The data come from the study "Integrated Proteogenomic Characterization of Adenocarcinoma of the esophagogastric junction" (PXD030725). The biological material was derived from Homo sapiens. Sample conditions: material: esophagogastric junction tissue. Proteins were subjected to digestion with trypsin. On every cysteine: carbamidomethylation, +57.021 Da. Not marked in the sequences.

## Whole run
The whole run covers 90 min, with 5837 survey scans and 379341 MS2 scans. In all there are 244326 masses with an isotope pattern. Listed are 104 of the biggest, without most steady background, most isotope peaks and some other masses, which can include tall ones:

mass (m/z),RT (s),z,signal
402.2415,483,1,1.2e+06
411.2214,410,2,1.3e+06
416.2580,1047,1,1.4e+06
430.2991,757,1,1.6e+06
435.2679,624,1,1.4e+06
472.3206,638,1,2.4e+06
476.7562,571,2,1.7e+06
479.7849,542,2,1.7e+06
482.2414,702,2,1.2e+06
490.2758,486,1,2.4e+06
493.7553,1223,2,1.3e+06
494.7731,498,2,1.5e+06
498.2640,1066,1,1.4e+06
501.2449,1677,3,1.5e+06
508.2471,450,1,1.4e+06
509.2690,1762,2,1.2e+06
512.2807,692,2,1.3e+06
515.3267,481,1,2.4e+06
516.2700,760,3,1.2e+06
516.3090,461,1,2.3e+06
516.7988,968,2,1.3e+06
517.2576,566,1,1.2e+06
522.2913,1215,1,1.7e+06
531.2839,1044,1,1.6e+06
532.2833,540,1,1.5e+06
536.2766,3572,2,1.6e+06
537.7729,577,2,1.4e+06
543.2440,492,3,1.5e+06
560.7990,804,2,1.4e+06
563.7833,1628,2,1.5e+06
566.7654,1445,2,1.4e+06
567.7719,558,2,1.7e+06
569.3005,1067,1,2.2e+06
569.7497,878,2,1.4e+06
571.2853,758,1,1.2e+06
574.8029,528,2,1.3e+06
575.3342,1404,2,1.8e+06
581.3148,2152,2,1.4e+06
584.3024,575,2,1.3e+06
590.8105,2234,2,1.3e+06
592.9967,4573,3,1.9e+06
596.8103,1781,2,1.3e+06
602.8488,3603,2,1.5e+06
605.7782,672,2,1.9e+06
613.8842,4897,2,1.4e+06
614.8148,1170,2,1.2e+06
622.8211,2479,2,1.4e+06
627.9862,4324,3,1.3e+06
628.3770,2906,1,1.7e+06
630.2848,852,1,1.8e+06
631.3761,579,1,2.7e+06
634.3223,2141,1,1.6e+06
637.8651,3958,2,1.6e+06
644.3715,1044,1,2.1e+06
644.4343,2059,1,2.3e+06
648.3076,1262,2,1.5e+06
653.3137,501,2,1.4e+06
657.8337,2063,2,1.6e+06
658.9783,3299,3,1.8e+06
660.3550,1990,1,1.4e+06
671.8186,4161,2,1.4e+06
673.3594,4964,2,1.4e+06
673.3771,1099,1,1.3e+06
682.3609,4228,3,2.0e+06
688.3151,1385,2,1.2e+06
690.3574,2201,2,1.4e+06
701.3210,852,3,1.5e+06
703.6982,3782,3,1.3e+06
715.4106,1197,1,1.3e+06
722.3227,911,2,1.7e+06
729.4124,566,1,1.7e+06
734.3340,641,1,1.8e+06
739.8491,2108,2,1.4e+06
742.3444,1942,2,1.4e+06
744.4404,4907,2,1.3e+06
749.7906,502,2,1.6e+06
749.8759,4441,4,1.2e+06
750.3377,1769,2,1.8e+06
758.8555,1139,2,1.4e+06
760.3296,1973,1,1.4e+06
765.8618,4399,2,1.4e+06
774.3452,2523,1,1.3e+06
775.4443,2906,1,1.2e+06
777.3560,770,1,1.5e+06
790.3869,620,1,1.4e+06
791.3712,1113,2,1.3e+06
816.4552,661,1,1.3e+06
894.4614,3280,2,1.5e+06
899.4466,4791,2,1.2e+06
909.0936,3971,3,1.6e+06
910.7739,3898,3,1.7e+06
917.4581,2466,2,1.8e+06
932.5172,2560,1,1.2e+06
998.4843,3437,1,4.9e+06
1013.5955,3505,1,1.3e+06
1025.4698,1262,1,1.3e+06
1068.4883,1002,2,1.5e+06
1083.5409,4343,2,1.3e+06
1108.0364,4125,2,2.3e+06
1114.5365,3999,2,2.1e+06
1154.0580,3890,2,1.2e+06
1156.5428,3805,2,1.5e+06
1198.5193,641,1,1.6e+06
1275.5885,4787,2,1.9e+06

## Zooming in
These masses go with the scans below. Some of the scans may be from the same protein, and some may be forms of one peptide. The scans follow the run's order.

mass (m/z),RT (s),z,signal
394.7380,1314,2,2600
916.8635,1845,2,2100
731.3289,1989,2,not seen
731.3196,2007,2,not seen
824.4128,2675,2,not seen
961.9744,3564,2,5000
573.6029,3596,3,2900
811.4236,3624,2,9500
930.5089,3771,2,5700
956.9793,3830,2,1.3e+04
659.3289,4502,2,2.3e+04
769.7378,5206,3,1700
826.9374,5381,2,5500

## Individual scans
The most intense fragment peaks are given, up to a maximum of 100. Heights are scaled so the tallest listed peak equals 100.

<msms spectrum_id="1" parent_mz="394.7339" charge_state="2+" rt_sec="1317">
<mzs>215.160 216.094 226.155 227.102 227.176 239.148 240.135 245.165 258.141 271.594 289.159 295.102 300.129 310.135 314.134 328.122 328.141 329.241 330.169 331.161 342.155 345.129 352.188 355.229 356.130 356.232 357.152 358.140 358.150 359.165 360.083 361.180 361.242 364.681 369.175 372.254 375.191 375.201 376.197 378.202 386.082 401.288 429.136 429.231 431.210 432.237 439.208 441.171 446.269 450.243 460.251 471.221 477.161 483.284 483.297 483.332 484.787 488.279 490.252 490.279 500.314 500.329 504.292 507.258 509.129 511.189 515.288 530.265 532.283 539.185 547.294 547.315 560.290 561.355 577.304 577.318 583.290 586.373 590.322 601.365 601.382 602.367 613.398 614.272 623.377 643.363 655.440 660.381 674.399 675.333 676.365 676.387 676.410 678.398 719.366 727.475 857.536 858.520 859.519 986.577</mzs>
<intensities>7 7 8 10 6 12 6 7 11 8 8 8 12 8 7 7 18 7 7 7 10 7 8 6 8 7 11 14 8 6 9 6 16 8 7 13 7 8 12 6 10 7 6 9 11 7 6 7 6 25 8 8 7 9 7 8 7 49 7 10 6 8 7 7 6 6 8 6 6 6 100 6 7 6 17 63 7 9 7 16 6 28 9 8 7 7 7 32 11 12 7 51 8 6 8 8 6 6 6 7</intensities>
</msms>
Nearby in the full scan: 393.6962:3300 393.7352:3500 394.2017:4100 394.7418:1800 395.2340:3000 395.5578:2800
Best candidate: no confident match

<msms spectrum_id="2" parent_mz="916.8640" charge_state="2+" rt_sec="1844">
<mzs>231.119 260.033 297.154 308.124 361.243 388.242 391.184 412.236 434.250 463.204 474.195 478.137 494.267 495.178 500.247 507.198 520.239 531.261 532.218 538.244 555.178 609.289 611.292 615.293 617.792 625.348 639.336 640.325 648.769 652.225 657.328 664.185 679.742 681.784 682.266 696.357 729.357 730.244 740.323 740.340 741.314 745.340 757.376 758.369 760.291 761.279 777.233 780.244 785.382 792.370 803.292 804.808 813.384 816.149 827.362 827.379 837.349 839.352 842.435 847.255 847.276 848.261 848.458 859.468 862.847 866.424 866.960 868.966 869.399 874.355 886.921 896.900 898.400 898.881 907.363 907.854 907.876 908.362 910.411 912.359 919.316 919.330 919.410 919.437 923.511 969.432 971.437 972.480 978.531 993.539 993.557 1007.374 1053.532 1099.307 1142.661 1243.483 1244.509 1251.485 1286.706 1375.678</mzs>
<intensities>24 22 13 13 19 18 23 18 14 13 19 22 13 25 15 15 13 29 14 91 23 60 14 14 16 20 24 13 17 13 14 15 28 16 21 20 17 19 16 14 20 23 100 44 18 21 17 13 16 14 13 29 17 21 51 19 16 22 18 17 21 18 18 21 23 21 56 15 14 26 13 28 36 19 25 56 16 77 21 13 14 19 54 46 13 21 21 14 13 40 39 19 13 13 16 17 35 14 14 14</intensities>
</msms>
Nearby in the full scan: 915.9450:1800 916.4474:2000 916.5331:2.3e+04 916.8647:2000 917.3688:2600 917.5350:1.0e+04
Best candidate: QVSCDNCAASMAFEDK (prob. 0.99)
Protein: TNF receptor-associated factor 6 (TRAF6, Q9Y4K3)
Assignments: 297.154 [b3-18], 391.184 [y3], 520.239 [y4-18], 538.244 [y4], 609.289 [y5], 740.323 [y6], 803.292 [y14(2+)], 827.362 [y7], 847.276 [b7-17], 898.400 [y8], 907.854 [precursor-18(2+)], 908.362 [precursor-17(2+)], 969.432 [y9]

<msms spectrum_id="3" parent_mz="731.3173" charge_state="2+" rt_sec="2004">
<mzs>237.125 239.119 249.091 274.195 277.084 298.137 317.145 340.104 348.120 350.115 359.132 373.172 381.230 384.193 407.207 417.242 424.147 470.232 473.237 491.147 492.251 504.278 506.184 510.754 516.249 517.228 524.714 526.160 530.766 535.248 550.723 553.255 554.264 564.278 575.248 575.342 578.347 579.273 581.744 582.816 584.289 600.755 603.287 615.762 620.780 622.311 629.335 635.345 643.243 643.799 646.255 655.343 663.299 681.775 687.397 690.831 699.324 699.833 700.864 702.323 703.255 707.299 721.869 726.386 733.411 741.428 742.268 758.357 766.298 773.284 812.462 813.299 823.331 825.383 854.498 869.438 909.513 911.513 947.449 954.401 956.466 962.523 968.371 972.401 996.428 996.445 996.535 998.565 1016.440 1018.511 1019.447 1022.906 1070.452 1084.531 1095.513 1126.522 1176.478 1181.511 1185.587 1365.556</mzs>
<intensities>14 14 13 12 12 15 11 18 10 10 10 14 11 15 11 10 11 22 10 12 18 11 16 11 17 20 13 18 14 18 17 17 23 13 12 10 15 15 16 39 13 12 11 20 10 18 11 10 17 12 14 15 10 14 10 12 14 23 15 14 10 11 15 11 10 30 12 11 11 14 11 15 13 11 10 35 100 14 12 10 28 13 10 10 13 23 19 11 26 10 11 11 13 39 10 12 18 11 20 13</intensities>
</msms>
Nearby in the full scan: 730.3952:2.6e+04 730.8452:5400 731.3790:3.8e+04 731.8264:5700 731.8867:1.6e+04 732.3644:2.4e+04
Best candidate: M[Oxidation]ETQSMYVSELK (prob. 0.90)
Protein: TNF receptor-associated factor 6 (TRAF6, Q9Y4K3)
Assignments: 249.091 [a2], 277.084 [b2], 470.232 [y8-17(2+)], 506.184 [b4], 575.342 [y5], 584.289 [y10-18(2+)], 869.438 [y7], 956.466 [y8], 968.371 [b8-18], 1084.531 [y9], 1185.587 [y10]

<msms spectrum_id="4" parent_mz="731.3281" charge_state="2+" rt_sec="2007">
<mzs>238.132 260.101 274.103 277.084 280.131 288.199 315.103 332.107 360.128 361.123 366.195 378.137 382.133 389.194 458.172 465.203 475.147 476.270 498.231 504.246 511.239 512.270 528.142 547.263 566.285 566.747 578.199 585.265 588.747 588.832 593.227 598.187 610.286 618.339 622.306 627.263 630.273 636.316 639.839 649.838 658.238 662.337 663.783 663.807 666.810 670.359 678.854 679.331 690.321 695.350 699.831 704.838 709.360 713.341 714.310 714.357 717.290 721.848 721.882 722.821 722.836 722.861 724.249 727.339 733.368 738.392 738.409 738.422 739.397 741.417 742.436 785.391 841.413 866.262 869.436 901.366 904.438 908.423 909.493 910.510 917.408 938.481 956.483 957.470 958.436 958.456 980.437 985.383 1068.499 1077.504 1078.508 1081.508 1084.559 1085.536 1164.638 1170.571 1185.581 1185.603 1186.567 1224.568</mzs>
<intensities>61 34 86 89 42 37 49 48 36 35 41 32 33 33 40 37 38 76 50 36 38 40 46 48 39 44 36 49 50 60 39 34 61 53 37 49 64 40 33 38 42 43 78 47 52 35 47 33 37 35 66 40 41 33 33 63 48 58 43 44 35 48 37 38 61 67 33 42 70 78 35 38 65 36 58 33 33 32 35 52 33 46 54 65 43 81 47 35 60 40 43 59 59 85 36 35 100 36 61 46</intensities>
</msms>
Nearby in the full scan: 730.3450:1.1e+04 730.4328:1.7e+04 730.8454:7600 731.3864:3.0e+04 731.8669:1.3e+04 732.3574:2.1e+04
The same precursor as scan 3 and at about the same time. Recurring here: that scan's b2, y7, y8 and y10.
Best candidate: M[Oxidation]ETQSMYVSELK (prob. 0.90)
Protein: TNF receptor-associated factor 6 (TRAF6, Q9Y4K3)
Assignments: 277.084 [b2], 360.128 [b3-18], 378.137 [b3], 476.270 [y4], 593.227 [b5], 722.821 [precursor-17(2+)], 738.409 [y6], 869.436 [y7], 938.481 [y8-18], 956.483 [y8], 1185.581 [y10]

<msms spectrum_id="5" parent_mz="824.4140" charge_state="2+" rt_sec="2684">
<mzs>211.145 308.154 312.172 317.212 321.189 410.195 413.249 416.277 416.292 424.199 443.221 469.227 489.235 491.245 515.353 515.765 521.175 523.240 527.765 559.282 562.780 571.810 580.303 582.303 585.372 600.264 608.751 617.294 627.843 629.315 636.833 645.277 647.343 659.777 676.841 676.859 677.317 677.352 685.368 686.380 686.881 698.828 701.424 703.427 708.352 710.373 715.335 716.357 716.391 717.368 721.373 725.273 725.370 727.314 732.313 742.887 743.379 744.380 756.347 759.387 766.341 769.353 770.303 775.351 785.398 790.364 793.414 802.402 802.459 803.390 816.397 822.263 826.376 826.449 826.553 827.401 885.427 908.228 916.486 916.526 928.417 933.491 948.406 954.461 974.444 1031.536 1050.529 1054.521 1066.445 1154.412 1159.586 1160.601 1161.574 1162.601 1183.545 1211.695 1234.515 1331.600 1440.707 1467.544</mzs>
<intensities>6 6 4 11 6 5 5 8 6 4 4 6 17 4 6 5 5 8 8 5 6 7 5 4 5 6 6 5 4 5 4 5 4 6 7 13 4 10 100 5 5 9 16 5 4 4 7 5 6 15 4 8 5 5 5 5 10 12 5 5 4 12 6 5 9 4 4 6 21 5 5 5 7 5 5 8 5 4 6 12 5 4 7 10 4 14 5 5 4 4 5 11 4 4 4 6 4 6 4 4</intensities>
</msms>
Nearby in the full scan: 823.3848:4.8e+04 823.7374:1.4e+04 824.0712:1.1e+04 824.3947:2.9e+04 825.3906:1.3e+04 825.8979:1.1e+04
Best candidate: YDPLQDNTGEVVAVK (prob. 0.99)
Protein: Tyrosine-protein kinase JAK2 (JAK2, O60674)
Assignments: 317.212 [y3], 416.292 [y4], 489.235 [b4], 515.353 [y5], 580.303 [y11(2+)], 600.264 [b5-17], 617.294 [b5], 627.843 [y12-18(2+)], 636.833 [y12(2+)], 676.859 [y13-17(2+)], 685.368 [y13(2+)], 701.424 [y7], 732.313 [b6], 742.887 [y14(2+)], 802.459 [y8], 916.526 [y9], 1031.536 [y10], 1159.586 [y11], 1331.600 [b12]

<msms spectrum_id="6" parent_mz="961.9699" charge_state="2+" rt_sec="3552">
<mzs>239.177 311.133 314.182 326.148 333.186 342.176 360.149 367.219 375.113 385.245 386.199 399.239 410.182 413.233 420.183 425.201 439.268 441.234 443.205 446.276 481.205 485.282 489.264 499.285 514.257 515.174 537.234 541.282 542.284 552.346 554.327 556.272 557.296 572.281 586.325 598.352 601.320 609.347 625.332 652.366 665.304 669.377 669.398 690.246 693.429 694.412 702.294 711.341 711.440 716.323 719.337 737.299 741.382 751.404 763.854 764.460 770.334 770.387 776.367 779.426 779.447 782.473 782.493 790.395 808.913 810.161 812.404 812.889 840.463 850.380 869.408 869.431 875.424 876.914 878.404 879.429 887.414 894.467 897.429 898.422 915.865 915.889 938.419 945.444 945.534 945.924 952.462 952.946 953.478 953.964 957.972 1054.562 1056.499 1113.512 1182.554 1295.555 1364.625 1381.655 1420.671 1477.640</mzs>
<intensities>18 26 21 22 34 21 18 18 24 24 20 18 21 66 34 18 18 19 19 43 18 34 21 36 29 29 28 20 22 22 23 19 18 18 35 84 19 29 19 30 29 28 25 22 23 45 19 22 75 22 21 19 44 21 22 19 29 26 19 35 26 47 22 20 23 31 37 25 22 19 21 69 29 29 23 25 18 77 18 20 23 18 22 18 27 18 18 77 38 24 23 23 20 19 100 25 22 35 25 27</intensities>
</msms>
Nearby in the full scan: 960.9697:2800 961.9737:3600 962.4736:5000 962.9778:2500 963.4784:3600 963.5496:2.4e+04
Best candidate: VAEIEAQQCN[Deamidated]GIYIWK (prob. 0.98)
Protein: TNF receptor-associated factor 6 (TRAF6, Q9Y4K3)
Assignments: 333.186 [y2], 385.245 [a4], 413.233 [b4], 446.276 [y3], 542.284 [b5], 609.347 [y4], 741.382 [b7], 779.447 [y6], 812.404 [y13(2+)], 869.431 [b8], 876.914 [y14(2+)], 894.467 [y7], 952.946 [precursor-18(2+)], 1182.554 [y9], 1364.625 [y11-17], 1381.655 [y11], 1477.640 [b13]

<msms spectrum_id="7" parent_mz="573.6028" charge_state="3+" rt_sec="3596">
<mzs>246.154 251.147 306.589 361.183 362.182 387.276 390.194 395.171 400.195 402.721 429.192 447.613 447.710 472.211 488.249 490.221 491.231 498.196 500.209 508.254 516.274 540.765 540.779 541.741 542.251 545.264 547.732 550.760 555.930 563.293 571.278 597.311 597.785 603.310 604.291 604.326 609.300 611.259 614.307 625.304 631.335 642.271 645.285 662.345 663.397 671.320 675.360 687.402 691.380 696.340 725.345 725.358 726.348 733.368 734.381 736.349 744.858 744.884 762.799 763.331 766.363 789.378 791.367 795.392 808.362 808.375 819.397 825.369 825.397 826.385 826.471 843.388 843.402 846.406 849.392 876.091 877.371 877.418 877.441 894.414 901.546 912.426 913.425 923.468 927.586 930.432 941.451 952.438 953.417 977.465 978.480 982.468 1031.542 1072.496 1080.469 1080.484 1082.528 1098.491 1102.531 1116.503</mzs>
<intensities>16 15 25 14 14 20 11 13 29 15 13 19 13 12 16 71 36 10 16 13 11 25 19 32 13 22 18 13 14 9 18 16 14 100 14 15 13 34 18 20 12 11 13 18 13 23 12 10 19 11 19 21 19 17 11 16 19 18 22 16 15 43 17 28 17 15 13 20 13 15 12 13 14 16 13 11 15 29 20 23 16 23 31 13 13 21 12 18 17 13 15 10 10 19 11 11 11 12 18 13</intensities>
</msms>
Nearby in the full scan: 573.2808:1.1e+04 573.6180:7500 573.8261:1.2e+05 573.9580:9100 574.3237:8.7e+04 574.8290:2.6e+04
Best candidate: ETFNHLTSWLEDAR (prob. 0.99)
Protein: Ras-related protein Rab-2B (RAB2B, Q8WUD1)
Assignments: 246.154 [y2], 361.183 [y3], 472.211 [y4-18], 488.249 [internal-LTSW], 490.221 [y4], 603.310 [y5], 611.259 [b5-18], 614.307 [y10(2+)], 671.320 [y11(2+)], 736.349 [y12-17(2+)], 744.858 [y12(2+)], 789.378 [y6], 795.392 [y13(2+)], 825.397 [b7-18], 826.385 [b7-17], 843.402 [b7], 912.426 [b8-18], 930.432 [b8], 977.465 [y8], 1098.491 [b9-18], 1116.503 [b9]

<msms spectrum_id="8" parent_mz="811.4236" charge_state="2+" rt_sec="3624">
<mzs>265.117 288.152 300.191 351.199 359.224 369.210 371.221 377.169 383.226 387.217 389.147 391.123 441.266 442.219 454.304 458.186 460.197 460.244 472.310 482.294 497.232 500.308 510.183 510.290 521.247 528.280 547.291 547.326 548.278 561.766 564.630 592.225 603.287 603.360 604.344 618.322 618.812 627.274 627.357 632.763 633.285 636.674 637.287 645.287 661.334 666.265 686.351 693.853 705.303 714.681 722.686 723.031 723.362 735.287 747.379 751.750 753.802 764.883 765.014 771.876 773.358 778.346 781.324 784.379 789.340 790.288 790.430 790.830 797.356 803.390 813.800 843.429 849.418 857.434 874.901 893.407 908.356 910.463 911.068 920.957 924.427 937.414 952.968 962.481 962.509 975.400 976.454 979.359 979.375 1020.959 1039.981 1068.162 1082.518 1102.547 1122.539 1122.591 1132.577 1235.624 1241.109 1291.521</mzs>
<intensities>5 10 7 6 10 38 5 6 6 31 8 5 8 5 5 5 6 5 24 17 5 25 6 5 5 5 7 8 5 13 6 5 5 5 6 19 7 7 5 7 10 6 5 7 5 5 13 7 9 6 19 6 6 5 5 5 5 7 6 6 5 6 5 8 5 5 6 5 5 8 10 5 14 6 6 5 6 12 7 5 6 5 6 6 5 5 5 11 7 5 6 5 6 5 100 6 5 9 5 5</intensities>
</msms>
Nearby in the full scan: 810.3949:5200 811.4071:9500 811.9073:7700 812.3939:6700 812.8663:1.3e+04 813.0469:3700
Best candidate: SLSVIPDSGYISEVR (prob. 0.70)
Protein: TNF receptor-associated factor 6 (TRAF6, Q9Y4K3), if the peptide is right
Assignments: 288.152 [b3], 300.191 [internal-LSV], 369.210 [b4-18], 387.217 [b4], 472.310 [a5], 482.294 [b5-18], 500.308 [b5], 561.766 [y10(2+)], 618.322 [y11(2+)], 633.285 [internal-PDSGYI], 910.463 [y8], 1122.539 [y10], 1132.577 [b11], 1235.624 [y11]

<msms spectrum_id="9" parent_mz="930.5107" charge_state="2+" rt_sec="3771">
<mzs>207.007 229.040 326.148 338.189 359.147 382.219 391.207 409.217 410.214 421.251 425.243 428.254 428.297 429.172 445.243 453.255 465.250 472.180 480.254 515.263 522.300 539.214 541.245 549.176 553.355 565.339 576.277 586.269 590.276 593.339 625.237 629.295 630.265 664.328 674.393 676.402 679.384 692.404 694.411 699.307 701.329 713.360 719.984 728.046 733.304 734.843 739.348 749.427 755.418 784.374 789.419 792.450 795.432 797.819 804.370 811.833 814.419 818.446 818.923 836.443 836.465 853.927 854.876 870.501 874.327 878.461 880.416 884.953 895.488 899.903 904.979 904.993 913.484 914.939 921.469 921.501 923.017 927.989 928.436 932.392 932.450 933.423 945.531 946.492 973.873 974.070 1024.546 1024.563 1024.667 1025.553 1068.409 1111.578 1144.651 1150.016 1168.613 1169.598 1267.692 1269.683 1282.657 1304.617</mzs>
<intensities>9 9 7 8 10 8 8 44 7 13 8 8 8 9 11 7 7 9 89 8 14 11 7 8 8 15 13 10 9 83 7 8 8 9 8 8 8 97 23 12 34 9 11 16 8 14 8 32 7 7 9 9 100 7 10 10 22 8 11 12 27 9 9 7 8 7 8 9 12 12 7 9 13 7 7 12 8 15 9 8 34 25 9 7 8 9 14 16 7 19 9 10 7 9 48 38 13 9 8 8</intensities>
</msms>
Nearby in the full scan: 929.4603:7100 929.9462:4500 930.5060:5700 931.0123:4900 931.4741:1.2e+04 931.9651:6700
Best candidate: ASLHALVGSPIIWGGEPR (prob. 0.99)
Protein: Acyl-coenzyme A thioesterase 1 (ACOT1, Q86TX2) (or a close relative)
Assignments: 391.207 [b4-18], 409.217 [b4], 480.254 [b5], 515.263 [y5], 593.339 [b6], 674.393 [b7-18], 692.404 [b7], 701.329 [y6], 749.427 [b8], 814.419 [y7], 818.446 [b9-18], 836.465 [b9], 921.501 [precursor-18(2+)], 1024.563 [y9], 1111.578 [y10], 1168.613 [y11], 1267.692 [y12]

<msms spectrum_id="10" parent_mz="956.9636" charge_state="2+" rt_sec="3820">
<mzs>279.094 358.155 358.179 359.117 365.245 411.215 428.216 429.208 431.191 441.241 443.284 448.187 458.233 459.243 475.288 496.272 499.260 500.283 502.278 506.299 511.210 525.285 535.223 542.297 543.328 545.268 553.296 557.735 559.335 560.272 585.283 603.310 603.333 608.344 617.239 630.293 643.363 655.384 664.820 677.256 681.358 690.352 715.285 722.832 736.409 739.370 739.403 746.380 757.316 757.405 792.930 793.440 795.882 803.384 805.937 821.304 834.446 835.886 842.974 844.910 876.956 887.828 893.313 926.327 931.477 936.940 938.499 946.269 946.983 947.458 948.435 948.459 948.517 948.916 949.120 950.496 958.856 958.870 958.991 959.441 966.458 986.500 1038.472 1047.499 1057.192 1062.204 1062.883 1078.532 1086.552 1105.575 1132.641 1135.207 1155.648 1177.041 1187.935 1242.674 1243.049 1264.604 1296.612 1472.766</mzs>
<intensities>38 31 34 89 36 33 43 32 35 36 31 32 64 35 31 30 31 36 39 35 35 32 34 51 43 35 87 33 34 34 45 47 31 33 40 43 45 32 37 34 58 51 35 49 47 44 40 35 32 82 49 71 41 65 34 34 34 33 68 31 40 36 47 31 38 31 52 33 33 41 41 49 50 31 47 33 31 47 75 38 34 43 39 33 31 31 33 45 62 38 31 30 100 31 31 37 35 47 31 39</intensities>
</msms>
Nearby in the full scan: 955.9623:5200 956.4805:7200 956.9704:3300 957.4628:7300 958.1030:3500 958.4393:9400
Best candidate: NEDLIFNESLGQGTFTK (prob. 0.90)
Protein: Tyrosine-protein kinase JAK2 (JAK2, O60674)
Assignments: 359.117 [b3], 496.272 [y4], 553.296 [y5], 585.283 [b5], 664.820 [y12(2+)], 681.358 [y6], 834.446 [y8-17], 938.499 [y9], 948.459 [precursor-17(2+)]

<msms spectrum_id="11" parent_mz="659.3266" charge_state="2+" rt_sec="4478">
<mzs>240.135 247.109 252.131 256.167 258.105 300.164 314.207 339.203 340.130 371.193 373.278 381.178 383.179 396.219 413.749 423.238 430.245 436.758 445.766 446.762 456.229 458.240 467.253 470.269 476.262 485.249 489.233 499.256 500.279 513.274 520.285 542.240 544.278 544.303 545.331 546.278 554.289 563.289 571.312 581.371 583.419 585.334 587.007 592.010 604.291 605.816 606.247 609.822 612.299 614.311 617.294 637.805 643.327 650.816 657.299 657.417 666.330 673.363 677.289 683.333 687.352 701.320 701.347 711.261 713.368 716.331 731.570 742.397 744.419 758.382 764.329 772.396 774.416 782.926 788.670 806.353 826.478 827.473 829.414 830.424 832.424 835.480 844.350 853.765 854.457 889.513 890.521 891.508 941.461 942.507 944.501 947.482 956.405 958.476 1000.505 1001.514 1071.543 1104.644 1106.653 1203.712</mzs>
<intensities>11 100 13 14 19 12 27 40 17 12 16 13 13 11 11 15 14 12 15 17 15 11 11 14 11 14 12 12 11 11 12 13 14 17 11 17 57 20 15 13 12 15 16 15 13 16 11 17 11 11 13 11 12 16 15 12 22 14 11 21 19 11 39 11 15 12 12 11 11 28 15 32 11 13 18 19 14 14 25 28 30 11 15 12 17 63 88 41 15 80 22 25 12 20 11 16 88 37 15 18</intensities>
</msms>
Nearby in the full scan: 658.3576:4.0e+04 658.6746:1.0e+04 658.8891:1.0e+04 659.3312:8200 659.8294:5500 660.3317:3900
Best candidate: APALGGSFAGLEPM (prob. 0.99)
Protein: Acyl-coenzyme A thioesterase 1 (ACOT1, Q86TX2) (or a close relative)
Assignments: 240.135 [b3], 247.109 [y2], 339.203 [internal-PALG], 371.193 [internal-AGLE], 396.219 [internal-PALGG], 467.253 [b6], 489.233 [y4], 554.289 [b7], 617.294 [y6], 650.816 [precursor-17(2+)], 673.363 [a8], 701.347 [b8], 772.396 [b9], 829.414 [b10], 942.507 [b11], 1071.543 [b12]

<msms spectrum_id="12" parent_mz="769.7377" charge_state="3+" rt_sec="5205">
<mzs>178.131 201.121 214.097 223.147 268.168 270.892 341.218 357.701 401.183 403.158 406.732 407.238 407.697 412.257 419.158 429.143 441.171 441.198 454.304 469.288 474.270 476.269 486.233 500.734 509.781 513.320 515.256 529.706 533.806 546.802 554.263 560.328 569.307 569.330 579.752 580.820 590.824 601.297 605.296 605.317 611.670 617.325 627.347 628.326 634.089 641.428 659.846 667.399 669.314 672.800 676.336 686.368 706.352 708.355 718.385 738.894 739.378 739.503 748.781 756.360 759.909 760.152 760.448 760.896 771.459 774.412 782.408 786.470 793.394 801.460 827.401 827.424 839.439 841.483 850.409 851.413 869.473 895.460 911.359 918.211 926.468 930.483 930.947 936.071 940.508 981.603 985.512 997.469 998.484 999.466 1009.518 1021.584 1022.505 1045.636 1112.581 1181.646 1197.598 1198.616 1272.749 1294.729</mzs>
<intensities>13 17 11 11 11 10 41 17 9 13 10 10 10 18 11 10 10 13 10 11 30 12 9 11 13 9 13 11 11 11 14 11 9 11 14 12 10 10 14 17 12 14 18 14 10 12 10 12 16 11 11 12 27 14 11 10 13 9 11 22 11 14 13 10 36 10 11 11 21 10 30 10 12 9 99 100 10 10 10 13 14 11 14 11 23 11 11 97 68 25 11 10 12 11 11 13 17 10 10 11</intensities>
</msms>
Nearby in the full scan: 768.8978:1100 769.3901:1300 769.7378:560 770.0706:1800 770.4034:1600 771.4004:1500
Best candidate: AGVLAVGVGDTVASIFGSTMGEIR (prob. 0.90)
Protein: Dolichol kinase (DOLK, Q9UPQ8)
Assignments: 341.218 [b4], 412.257 [b5], 419.158 [internal-TMGE], 474.270 [y4], 605.317 [y5], 706.352 [y6], 793.394 [y7], 850.409 [y8], 851.413 [y8 M+1], 940.508 [b11], 997.469 [y9], 1021.584 [b12-18], 1197.598 [y11]

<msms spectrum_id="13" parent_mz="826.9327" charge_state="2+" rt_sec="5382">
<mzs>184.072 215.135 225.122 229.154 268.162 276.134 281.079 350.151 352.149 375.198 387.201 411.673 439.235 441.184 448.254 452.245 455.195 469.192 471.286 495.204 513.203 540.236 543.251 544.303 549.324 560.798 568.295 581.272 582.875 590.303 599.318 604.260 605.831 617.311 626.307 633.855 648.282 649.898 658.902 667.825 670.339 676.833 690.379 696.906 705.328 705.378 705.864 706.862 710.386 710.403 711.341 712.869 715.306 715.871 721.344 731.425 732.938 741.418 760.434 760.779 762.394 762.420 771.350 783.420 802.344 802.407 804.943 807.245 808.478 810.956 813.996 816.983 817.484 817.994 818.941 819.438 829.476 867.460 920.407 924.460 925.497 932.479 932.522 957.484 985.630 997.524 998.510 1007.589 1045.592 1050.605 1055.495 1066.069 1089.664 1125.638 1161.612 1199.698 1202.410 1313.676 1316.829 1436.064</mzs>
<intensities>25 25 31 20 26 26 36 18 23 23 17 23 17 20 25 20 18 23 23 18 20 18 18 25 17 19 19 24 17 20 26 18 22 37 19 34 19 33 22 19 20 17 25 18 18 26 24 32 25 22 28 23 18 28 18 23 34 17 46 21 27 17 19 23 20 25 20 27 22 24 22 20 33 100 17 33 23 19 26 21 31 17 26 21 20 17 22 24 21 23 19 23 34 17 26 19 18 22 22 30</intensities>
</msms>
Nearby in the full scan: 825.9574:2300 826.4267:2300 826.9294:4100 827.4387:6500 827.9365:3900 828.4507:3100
Best candidate: unassigned

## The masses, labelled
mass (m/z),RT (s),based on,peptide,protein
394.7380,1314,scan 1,unknown,-
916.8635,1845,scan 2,QVSCDNCAASMAFEDK,TRAF6
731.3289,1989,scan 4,M[Oxidation]ETQSMYVSELK,TRAF6
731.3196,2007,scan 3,M[Oxidation]ETQSMYVSELK,TRAF6
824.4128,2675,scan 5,YDPLQDNTGEVVAVK,JAK2
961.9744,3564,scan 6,VAEIEAQQCN[Deamidated]GIYIWK,TRAF6
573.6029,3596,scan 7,ETFNHLTSWLEDAR,RAB2B
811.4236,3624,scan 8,SLSVIPDSGYISEVR (uncertain),"TRAF6, if the peptide is right"
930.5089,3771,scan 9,ASLHALVGSPIIWGGEPR,ACOT1 (or a close relative)
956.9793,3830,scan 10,NEDLIFNESLGQGTFTK,JAK2
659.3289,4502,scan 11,APALGGSFAGLEPM,ACOT1 (or a close relative)
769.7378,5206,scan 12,AGVLAVGVGDTVASIFGSTMGEIR,DOLK
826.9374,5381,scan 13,unknown,-

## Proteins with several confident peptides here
- Scans 2, 3, 4 and 6: 3 peptides of TNF receptor-associated factor 6 (TRAF6, Q9Y4K3). These scans cover residues 186-201, 320-331 and 341-356 of its 522 residues. Scan 8 may belong here too.
- Scans 5 and 10: 2 peptides of Tyrosine-protein kinase JAK2 (JAK2, O60674). These scans cover residues 542-558 and 868-882 of its 1132 residues.
- Scans 9 and 11: 2 peptides of Acyl-coenzyme A thioesterase 1 (ACOT1, Q86TX2). These scans cover residues 65-78 and 372-389 of its 421 residues. Each could also come from a close relative.